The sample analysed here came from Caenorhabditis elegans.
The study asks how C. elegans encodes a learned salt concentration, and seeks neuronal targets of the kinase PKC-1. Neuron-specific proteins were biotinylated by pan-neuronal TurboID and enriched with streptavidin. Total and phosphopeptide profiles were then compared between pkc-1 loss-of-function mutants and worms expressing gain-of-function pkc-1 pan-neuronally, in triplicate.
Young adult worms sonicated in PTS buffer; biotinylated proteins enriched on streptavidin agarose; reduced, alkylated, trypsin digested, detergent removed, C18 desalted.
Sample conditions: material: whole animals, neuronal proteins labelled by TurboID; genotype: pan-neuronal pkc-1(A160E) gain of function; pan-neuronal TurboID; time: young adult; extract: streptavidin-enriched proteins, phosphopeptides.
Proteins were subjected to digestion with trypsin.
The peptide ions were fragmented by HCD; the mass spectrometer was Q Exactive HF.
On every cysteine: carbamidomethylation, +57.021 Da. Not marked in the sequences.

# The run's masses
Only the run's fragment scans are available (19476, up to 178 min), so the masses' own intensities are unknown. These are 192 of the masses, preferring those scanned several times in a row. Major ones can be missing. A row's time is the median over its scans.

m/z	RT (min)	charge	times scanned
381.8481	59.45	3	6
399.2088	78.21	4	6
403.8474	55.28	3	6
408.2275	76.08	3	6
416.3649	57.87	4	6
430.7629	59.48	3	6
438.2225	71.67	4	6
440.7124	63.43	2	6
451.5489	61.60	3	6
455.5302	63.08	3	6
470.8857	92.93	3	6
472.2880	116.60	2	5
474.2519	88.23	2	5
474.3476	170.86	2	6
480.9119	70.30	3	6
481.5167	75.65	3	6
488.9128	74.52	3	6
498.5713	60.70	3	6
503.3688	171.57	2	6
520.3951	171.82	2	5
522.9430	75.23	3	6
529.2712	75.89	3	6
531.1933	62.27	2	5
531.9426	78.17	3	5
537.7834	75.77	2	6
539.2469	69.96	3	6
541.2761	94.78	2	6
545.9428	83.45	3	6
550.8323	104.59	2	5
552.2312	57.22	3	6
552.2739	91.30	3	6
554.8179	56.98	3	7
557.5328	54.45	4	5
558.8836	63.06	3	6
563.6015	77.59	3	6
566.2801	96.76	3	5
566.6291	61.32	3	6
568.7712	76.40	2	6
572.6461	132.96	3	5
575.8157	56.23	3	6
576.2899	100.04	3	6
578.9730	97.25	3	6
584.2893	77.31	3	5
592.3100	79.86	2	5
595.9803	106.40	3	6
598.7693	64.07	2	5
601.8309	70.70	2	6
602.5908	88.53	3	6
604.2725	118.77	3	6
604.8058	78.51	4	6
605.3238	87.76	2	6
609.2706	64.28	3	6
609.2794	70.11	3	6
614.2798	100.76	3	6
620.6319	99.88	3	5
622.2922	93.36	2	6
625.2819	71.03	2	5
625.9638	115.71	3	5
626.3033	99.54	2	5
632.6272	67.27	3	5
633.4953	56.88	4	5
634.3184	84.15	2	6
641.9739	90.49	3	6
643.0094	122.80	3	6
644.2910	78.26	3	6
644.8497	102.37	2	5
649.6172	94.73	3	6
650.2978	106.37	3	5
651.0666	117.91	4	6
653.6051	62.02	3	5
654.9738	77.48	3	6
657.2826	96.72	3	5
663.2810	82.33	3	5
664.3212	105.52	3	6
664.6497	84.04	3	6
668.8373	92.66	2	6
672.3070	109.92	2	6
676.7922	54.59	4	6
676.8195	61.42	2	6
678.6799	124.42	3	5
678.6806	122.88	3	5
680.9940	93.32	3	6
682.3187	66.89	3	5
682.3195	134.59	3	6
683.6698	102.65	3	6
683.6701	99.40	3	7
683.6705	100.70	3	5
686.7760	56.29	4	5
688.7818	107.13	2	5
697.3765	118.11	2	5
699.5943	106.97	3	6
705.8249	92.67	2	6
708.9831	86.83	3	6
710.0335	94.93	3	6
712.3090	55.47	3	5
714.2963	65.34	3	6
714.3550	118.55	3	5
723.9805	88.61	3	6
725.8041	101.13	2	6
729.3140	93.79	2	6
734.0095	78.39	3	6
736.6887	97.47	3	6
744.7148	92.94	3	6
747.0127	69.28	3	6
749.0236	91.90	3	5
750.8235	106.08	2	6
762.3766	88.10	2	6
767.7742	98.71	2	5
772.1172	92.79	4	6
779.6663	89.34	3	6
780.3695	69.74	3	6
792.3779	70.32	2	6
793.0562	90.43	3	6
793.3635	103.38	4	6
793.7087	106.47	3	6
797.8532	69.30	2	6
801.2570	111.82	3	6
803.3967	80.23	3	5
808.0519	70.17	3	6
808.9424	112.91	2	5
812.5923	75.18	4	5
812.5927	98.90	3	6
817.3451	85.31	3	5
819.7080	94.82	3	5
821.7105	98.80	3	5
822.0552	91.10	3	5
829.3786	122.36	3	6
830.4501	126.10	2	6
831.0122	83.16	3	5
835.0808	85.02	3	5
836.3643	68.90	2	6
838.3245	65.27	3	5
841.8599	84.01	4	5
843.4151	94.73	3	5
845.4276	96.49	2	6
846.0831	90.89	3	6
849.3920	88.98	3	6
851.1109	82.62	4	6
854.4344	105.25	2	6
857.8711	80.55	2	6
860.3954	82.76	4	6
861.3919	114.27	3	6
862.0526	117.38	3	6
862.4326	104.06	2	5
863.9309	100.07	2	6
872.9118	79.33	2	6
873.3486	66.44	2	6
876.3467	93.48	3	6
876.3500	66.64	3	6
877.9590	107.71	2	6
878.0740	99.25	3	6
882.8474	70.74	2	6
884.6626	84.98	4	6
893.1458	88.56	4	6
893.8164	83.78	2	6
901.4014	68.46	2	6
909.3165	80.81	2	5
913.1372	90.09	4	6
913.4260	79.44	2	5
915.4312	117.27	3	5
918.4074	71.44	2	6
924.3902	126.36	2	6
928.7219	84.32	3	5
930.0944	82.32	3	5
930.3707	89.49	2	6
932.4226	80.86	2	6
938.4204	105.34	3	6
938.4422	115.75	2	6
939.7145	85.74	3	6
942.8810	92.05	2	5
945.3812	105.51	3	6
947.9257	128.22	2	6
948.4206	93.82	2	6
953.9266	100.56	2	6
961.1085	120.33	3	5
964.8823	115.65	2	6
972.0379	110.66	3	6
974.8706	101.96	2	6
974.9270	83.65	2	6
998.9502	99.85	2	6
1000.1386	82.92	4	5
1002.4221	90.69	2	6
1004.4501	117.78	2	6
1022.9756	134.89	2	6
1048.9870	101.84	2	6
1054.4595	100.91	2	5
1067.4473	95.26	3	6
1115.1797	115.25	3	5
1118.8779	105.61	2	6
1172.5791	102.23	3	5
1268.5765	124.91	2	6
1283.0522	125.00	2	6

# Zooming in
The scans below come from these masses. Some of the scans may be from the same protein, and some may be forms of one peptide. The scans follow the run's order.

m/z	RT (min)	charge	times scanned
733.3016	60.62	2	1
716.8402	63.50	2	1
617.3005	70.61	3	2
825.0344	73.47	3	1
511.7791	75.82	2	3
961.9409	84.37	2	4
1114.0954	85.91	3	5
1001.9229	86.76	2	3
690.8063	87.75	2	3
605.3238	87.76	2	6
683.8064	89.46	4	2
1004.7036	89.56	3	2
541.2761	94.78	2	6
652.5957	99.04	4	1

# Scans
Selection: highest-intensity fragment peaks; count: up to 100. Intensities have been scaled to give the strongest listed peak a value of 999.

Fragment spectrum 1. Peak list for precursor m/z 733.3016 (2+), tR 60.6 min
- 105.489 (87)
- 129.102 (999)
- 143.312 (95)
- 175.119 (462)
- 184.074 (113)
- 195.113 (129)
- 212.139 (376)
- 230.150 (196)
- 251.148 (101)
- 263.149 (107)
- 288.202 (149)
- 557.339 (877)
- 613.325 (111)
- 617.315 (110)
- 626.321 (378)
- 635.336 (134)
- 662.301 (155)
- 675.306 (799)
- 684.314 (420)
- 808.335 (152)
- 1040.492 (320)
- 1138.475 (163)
Fragment ions: y1 +R 175.119; y2 +I 288.202; y5 +PTA 557.339; b2 +KT 230.150; y10-H3PO4 1138.475; b2-H2O 212.139; precursor-H3PO4²⁺ 684.314
Rank 1: KTSEES(ph)S(ph)PTAIR (prob. 55%); KTS(ph)EESS(ph)PTAIR (prob. 30%); KTS(ph)EES(ph)SPTAIR (prob. 5%)
The fragments leave the site open.

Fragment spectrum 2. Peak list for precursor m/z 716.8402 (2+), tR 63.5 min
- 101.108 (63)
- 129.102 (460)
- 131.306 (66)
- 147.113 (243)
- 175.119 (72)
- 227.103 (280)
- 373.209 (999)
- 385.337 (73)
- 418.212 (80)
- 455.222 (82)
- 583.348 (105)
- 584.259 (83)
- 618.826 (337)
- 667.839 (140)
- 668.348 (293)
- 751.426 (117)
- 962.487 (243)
Fragment ions: y1 +K 147.113; y3 +PE 373.209; y5 +PL 583.348; y7 +PA 751.426; y1-H2O 129.102; b4-H3PO4 455.222; b5-H3PO4 584.259; b9-H3PO4 962.487; a1 101.108; precursor-H3PO4²⁺ 667.839; int EP 227.103
Rank 1: KQS(ph)EEPAPLPEK (prob. 90%)

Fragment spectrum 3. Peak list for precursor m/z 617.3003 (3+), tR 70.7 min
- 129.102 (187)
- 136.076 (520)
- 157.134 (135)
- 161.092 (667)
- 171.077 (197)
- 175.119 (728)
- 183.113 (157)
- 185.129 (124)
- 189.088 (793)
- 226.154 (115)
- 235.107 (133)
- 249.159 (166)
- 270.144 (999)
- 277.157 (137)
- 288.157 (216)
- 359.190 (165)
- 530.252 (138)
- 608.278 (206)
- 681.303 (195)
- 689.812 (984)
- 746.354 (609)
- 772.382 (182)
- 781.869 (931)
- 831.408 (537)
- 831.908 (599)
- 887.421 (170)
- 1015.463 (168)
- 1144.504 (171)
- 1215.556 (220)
Fragment ions: y1 +R 175.119; y4 +SMH 530.252; y6 +KN 772.382; y7 +D 887.421; y8 +Q 1015.463; y9 +E 1144.504; y10 +A 1215.556; y10²⁺ 608.278; y11²⁺ +Y 689.812; y12²⁺ +I 746.354; y13²⁺ +A 781.869; y14²⁺ +V 831.408; b2 +TS 189.088; b3 +V 288.157; b4 +A 359.190; y11-NH3²⁺ 681.303; b2-H2O 171.077; b3-H2O 270.144; a2 161.092; int AI-CO 157.134; int AI 185.129; int YA 235.107; int IY-CO 249.159; int IY 277.157; immonium Y 136.076; y14²⁺ isotope 831.908
Rank 1: TSVAIYAEQDKNSMHR (prob. 99%)

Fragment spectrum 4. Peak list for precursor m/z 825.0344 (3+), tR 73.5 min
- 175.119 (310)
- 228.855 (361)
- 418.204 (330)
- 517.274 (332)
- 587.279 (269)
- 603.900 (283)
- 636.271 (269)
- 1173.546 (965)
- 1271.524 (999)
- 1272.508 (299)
Fragment ions: y1 +R 175.119; y4 +GGE 418.204; y5 +V 517.274; y12 1271.524; y12²⁺ 636.271; y12-H3PO4 1173.546; y12-H3PO4²⁺ 587.279
Rank 1: SAESSNLNQTAVPSTSTNS(ph)VGGER (prob. 20%); SAESSNLNQTAVPSTS(ph)TNSVGGER (prob. 15%); SAESSNLNQTAVPSTST(ph)NSVGGER (prob. 10%); SAESSNLNQTAVPST(ph)STNSVGGER (prob. 5%)
The fragments leave the site open.

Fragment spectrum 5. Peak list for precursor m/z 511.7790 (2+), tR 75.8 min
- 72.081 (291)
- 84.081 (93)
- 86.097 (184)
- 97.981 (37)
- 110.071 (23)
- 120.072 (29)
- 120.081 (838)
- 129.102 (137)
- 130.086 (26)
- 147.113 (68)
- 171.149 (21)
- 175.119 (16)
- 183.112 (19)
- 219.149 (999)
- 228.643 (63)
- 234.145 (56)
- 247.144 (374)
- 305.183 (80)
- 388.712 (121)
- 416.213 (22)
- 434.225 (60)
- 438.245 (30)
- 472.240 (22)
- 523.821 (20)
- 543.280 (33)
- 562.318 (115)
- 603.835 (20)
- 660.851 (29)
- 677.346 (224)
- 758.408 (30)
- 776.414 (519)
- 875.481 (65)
Fragment ions: y1 +K 147.113; y2 +S 234.145; y3 +A 305.183; y4 +E 434.225; y5 +K 562.318; y6 +D 677.346; y7 +V 776.414; y7²⁺ 388.712; y8 +V 875.481; y8²⁺ 438.245; b2 +FV 247.144; y1-H2O 129.102; y1-NH3 130.086; y4-H2O 416.213; y7-H2O 758.408; a2 219.149; int VDKE 472.240; immonium V 72.081; immonium K-NH3 84.081; immonium F 120.081
Rank 1: FVVDKEASK (prob. 99%)

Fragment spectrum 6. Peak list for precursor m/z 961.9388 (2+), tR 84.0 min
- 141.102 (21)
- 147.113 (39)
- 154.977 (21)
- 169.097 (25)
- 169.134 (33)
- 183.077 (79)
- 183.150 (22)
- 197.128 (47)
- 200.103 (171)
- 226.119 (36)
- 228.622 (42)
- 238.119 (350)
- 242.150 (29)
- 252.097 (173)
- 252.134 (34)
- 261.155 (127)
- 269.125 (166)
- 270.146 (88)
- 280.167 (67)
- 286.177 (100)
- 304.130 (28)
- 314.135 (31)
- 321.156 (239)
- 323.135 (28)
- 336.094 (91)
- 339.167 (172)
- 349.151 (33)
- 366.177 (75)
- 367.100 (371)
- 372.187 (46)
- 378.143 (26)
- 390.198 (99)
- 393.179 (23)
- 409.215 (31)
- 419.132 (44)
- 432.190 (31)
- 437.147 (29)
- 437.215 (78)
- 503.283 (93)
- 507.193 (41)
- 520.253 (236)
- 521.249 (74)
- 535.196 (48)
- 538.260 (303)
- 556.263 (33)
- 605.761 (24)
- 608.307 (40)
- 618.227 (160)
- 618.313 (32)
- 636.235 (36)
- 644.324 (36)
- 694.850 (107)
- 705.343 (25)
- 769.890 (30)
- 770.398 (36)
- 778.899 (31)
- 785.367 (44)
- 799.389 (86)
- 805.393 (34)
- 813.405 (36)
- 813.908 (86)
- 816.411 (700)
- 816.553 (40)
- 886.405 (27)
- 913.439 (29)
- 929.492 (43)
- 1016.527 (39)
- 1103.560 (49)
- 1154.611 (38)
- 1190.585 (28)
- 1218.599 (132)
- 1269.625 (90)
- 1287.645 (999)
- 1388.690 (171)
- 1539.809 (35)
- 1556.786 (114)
Fragment ions: y1 +K 147.113; y2 +N 261.155; y3 +E 390.198; y4 +I 503.283; y5 +D 618.313; y7 +PT 816.411; y8 +L 929.492; y9 +S 1016.527; y10 +S 1103.560; y11 +S 1190.585; y12 +P 1287.645; y12²⁺ 644.324; y13 +T 1388.690; y13²⁺ 694.850; y15 +PA 1556.786; y15²⁺ 778.899; b2 +AQ 200.103; b3 +S(ph) 367.100; b5 +PA 535.196; b6 +T 636.235; y3-H2O 372.187; y7-NH3 799.389; y12-H2O 1269.625; y15-H2O²⁺ 769.890; y16-H3PO4²⁺ 813.405; b2-NH3 183.077; b3-H3PO4 269.125; b4-H3PO4 366.177; b5-H3PO4 437.215; b6-H3PO4 538.260; b6-H2O 618.227; a5 507.193; int PA-CO 141.102; int PA 169.097; int PAT-H2O 252.134; int PAT 270.146; int PTD 314.135; int S(ph)PA 336.094; int S(ph)PAT 437.147; int PTDIE 556.263; y15-H2O²⁺ isotope 770.398
Rank 1: AQS(ph)PATPSSSLPTDIENK (prob. 99%)

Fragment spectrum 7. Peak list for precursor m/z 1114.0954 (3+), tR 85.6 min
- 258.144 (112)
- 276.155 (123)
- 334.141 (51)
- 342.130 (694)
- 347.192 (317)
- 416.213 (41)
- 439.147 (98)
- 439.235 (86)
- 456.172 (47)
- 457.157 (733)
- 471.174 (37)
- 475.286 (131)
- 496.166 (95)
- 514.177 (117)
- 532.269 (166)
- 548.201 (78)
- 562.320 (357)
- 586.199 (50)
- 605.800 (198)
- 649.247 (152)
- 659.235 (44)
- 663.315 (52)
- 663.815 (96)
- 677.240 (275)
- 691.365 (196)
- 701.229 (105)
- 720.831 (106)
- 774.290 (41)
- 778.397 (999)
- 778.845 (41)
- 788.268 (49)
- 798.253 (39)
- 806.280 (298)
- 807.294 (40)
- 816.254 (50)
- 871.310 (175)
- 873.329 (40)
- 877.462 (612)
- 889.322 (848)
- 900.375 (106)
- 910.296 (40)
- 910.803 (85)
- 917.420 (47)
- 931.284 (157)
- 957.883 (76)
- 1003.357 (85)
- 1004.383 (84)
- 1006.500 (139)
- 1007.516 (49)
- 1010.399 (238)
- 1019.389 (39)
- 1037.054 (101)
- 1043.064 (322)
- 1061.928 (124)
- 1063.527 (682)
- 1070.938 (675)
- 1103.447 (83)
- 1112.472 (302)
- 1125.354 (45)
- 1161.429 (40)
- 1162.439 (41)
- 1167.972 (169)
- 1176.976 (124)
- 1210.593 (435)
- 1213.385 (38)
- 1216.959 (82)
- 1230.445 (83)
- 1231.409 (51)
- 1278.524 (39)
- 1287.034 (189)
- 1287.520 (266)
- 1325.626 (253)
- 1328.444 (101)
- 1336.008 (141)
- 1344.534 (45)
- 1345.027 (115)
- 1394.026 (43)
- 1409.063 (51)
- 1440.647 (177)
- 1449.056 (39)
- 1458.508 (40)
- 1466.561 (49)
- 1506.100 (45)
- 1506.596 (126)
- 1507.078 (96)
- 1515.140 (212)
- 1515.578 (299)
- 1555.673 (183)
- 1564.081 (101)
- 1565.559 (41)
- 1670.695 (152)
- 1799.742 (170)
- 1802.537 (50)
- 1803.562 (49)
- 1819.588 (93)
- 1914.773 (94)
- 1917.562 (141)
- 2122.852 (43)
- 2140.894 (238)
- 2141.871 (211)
Fragment ions: y2 +EK 276.155; y3 +A 347.192; y4 +K 475.286; y5 +S 562.320; y6 +E 691.365; y7 +S 778.397; y8 +V 877.462; y8²⁺ 439.235; y9 +E 1006.500; y10 +G 1063.527; y10²⁺ 532.269; y11 +F 1210.593; y11²⁺ 605.800; y12 +D 1325.626; y12²⁺ 663.315; y13 +D 1440.647; y13²⁺ 720.831; y14 +D 1555.673; y15 +D 1670.695; y16 +E 1799.742; y16²⁺ 900.375; y17 +D 1914.773; y17²⁺ 957.883; y19²⁺ +PE 1070.938; y23²⁺ 1336.008; y27²⁺ 1564.081; y27³⁺ 1043.064; b9 1019.389; y2-H2O 258.144; y19-H2O 2122.852; y19-H2O²⁺ 1061.928; y21-H3PO4²⁺ 1176.976; y21-H2O²⁺ 1216.959; y24-H3PO4²⁺ 1344.534; y25-H3PO4²⁺ 1409.063; y26-H3PO4²⁺ 1466.561; b8-NH3 873.329; int FGE 334.141; int PDE 342.130; int ESKA 416.213; int NPDE 456.172; int PDED 457.157; int PEDE 471.174; int PDEDG 514.177; int PEDED 586.199; int PDEDGY 677.240; int PEDEDD 701.229; y24-H3PO4²⁺ isotope 1345.027
Rank 1: VNPDEDGYET(ph)PEDEDDDDFGEVSESKAEK (prob. 99%)

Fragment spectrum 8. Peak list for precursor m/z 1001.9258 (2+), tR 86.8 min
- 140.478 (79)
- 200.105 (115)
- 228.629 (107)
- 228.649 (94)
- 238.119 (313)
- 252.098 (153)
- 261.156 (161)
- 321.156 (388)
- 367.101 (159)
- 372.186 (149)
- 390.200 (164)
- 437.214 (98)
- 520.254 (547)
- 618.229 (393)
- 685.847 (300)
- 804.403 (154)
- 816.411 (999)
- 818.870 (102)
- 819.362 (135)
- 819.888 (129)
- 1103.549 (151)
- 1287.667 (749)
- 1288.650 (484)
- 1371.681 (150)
Relative to scan 6, the neutral mass is about 79.97 Da heavier. Shared peaks include scan 6's b2, b3, y2, y3, y7, y10 and y12. Shifted by that mass, divided by the ion's charge: that scan's y15²⁺ to 818.870.
Fragment ions: y2 +NK 261.156; y3 +E 390.200; y7 816.411; y10 +SSL 1103.549; y12 +PS 1287.667; y15²⁺ +PAT(ph) 818.870; b2 +AQ 200.105; b3 +S(ph) 367.101; y3-H2O 372.186; y13-H3PO4²⁺ 685.847; b5-H3PO4 437.214; b6-H3PO4 618.229
Rank 1: AQS(ph)PAT(ph)PSSSLPTDIENK (prob. 90%)

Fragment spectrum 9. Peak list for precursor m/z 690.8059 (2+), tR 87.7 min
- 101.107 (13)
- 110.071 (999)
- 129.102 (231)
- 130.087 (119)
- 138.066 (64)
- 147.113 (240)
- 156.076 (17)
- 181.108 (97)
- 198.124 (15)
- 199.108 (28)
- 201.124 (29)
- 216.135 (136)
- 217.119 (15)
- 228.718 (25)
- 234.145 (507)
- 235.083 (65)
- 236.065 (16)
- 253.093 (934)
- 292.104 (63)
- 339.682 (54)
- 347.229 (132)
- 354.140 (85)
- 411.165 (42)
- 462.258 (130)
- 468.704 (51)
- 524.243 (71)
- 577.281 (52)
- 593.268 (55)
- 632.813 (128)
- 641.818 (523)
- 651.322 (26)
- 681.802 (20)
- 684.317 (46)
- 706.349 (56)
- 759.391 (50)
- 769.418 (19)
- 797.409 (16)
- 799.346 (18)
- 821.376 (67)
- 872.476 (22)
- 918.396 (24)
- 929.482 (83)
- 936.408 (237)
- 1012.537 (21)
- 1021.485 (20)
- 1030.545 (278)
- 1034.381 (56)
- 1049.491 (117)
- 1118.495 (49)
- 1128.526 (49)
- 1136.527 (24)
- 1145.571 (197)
Fragment ions: y1 +K 147.113; y2 +S 234.145; y3 +I 347.229; y4 +D 462.258; y5 +D 577.281; y10 1128.526; b2 +HD 253.093; b3 +T 354.140; b4 +G 411.165; b5 +L 524.243; b9 1034.381; y1-H2O 129.102; y1-NH3 130.087; y2-H2O 216.135; y2-NH3 217.119; y7-H3PO4 759.391; y8-H3PO4 872.476; y9-H3PO4 929.482; y10-H3PO4 1030.545; y11-H3PO4 1145.571; b2-H2O 235.083; b6-H3PO4 593.268; b7-H3PO4 706.349; b8-H3PO4 821.376; b9-H3PO4 936.408; b9-H3PO4²⁺ 468.704; b10-H3PO4 1049.491; b11-H3PO4 1136.527; precursor-H3PO4²⁺ 641.818; precursor-H2O²⁺ 681.802; int IS 201.124; immonium K 101.107; immonium H 110.071
Rank 1: HDTGLS(ph)LDDISK (prob. 99%)

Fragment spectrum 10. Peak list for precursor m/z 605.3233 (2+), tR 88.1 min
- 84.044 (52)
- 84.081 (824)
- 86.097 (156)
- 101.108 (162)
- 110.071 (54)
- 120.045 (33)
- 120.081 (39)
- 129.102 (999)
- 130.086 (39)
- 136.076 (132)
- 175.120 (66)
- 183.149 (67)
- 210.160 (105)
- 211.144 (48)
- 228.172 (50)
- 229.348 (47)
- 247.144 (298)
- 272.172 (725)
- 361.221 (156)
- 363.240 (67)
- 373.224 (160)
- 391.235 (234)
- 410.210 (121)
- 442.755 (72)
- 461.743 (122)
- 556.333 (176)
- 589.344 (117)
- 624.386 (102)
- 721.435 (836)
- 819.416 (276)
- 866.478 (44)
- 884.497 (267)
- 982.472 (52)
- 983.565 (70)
Fragment ions: y1 +R 175.120; y2 +P 272.172; y7 819.416; y7²⁺ 410.210; y8 +Y 982.472; b2 +KV 228.172; b3 +Y 391.235; y6-H3PO4 624.386; y7-H3PO4 721.435; y7-H3PO4²⁺ 361.221; y8-H3PO4 884.497; y8-H3PO4²⁺ 442.755; y9-H3PO4 983.565; b2-H2O 210.160; b2-NH3 211.144; b3-H2O 373.224; a1 101.108; a3 363.240; precursor-H3PO4²⁺ 556.333; immonium K-NH3 84.081; immonium L/I 86.097; immonium Y 136.076
Rank 1: KVYPGLLS(ph)PR (prob. 99%)

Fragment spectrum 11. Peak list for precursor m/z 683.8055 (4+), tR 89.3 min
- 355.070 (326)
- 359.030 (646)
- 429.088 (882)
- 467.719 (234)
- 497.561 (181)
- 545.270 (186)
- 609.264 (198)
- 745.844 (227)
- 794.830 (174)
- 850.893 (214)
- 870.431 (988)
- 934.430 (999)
Fragment ions: y5 609.264; y8 +PVE 934.430; y8²⁺ 467.719; b12²⁺ 794.830; y5-CH4SO 545.270; y8-CH4SO 870.431; b12-H3PO4²⁺ 745.844; b14-H3PO4²⁺ 850.893
Rank 1: HKQQES(ph)FDLEEHPIPVESEAM(ox)R (prob. 60%)

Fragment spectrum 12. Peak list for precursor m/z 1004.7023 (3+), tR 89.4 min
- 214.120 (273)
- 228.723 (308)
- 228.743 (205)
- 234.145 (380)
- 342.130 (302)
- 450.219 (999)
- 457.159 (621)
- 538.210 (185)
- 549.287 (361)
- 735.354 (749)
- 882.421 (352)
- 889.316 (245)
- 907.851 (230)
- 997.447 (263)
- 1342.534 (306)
Against scan 7, this peptide measures about 328.18 Da lighter. Shifted by that mass: scan 7's y5 to 234.145 (y2 here), y7 to 450.219 (y4 here), y8 to 549.287 (y5 here), y10 to 735.354 (y7 here), y11 to 882.421 (y8 here).
Fragment ions: y2 +SK 234.145; y4 +SE 450.219; y5 +V 549.287; y7 +GE 735.354; y8 +F 882.421; y9 +D 997.447; y12 +DDD 1342.534; b2 +VN 214.120; b5-NH3 538.210; int PDE 342.130; int PDED 457.159
Rank 1: VNPDEDGYET(ph)PEDEDDDDFGEVSESK (prob. 85%)

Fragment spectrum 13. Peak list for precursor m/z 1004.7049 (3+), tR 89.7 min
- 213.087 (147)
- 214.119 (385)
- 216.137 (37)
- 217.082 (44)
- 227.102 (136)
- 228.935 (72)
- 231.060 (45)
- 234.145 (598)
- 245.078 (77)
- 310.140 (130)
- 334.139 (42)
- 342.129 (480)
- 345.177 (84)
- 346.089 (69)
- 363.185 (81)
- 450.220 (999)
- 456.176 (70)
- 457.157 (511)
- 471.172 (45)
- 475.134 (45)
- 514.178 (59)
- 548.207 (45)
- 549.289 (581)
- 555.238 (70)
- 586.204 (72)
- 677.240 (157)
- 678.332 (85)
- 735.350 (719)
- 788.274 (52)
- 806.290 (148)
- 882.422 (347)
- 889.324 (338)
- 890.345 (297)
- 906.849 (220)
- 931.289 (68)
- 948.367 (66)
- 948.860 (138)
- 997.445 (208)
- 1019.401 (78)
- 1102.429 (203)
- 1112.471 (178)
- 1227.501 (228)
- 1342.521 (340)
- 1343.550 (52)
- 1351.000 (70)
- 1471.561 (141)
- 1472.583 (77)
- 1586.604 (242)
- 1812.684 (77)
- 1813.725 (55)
The same precursor as scan 12 and at about the same time. Recurring here: scan 12's b2, y2, y4, y5, y7, y8, y9 and y12.
Fragment ions: y2 +SK 234.145; y3 +E 363.185; y4 +S 450.220; y5 +V 549.289; y6 +E 678.332; y7 +G 735.350; y8 +F 882.422; y9 +D 997.445; y10 +D 1112.471; y11 +D 1227.501; y12 +D 1342.521; y13 +E 1471.561; y14 +D 1586.604; y16 +PE 1812.684; y16²⁺ 906.849; b2 +VN 214.119; b5 +PDE 555.238; b8 +DGY 890.345; b9 +E 1019.401; y2-H2O 216.137; y3-H2O 345.177; y17-H3PO4²⁺ 948.367; y24-H3PO4²⁺ 1351.000; b10-H3PO4 1102.429; int PD 213.087; int SE 217.082; int PE 227.102; int DD 231.060; int DE 245.078; int FGE 334.139; int PDE 342.129; int DDD 346.089; int PDED 457.157; int PEDE 471.172; int PDEDG 514.178; int PDEDGY 677.240
Rank 1: VNPDEDGYET(ph)PEDEDDDDFGEVSESK (prob. 99%)

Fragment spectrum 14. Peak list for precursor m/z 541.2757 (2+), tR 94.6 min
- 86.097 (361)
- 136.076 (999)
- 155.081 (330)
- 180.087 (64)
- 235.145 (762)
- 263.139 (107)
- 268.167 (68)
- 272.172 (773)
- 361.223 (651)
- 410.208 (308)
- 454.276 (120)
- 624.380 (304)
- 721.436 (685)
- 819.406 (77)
Against scan 10, this peptide measures about 128.10 Da lighter. Recurring here: scan 10's y2, y7 and y7²⁺. Moved by the same mass: scan 10's b3 to 263.139 (b2 here).
Fragment ions: y2 +PR 272.172; y7 819.406; y7²⁺ 410.208; b2 +VY 263.139; y4-H3PO4 454.276; y6-H3PO4 624.380; y7-H3PO4 721.436; y7-H3PO4²⁺ 361.223; a2 235.145; int PG 155.081; int PGL 268.167; immonium L/I 86.097; immonium Y 136.076
Rank 1: VYPGLLS(ph)PR (prob. 99%)

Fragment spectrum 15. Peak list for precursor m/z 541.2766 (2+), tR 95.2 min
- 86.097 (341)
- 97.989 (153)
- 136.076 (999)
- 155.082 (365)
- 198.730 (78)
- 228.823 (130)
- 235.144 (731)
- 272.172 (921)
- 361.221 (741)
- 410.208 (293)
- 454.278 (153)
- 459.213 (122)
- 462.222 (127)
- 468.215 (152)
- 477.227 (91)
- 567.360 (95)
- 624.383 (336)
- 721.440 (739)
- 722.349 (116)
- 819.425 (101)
Same precursor as scan 14. The peaks in common include scan 14's y2, y7 and y7²⁺.
Fragment ions: y2 +PR 272.172; y6 722.349; y7 +P 819.425; y7²⁺ 410.208; y4-H3PO4 454.278; y5-H3PO4 567.360; y6-H3PO4 624.383; y7-H3PO4 721.440; y7-H3PO4²⁺ 361.221; a2 235.144; int PG 155.082; immonium L/I 86.097; immonium Y 136.076
Rank 1: VYPGLLS(ph)PR (prob. 99%)

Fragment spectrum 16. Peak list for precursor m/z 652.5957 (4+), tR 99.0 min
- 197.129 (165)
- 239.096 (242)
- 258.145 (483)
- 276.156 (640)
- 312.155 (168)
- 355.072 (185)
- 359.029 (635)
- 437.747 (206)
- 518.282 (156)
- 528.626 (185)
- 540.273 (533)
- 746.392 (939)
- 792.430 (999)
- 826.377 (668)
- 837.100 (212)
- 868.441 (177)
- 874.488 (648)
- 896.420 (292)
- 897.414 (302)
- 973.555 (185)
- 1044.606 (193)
Fragment ions: y2 +EK 276.156; y4 +LE 518.282; y6 +VE 746.392; y7 +K 874.488; y7²⁺ 437.747; y8 +V 973.555; y9 +A 1044.606; y14²⁺ 792.430; y14³⁺ 528.626; b9 896.420; y2-H2O 258.145; int PV 197.129; int PVD 312.155
Rank 1: VDGRPGENAKPVDLDAVKVELEEK (prob. 90%)

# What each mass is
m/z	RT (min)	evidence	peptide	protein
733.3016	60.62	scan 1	KTSEES(ph)S(ph)PTAIR (site uncertain)	efa-6
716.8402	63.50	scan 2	KQS(ph)EEPAPLPEK	let-858
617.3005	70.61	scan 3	TSVAIYAEQDKNSMHR	pyc-1
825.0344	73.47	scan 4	SAESSNLNQTAVPSTSTNS(ph)VGGER (only a guess)	efa-6, if the peptide is right
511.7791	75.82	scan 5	FVVDKEASK	pyc-1
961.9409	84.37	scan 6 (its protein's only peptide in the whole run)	AQS(ph)PATPSSSLPTDIENK	rnp-6 (rests on one peptide)
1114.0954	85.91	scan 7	VNPDEDGYET(ph)PEDEDDDDFGEVSESKAEK	eif-3.C
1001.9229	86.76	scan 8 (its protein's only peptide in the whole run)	AQS(ph)PAT(ph)PSSSLPTDIENK	rnp-6 (rests on one peptide)
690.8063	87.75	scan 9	HDTGLS(ph)LDDISK	pyc-1
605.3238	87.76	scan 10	KVYPGLLS(ph)PR	cids-2
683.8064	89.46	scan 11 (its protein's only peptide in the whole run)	HKQQES(ph)FDLEEHPIPVESEAM(ox)R (uncertain)	par-4, if the peptide is right (rests on one peptide)
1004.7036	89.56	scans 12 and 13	VNPDEDGYET(ph)PEDEDDDDFGEVSESK	eif-3.C
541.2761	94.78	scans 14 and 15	VYPGLLS(ph)PR	cids-2
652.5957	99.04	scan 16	VDGRPGENAKPVDLDAVKVELEEK	pyc-1

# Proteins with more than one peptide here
- Scans 3, 5, 9 and 16: 4 peptides of Pyruvate carboxylase 1 (pyc-1, O17732). These scans cover residues 57-72, 818-829, 970-993 and 1084-1092 of its 1175 residues.
- Scans 7, 12 and 13: 2 peptides of Eukaryotic translation initiation factor 3 subunit C (eif-3.C, O02328). These scans cover residues 167-195 of its 898 residues.
- Scans 10, 14 and 15: 2 peptides of CID domain-containing protein (cids-2, A5Z2V1). These scans cover residues 275-284 of its 664 residues.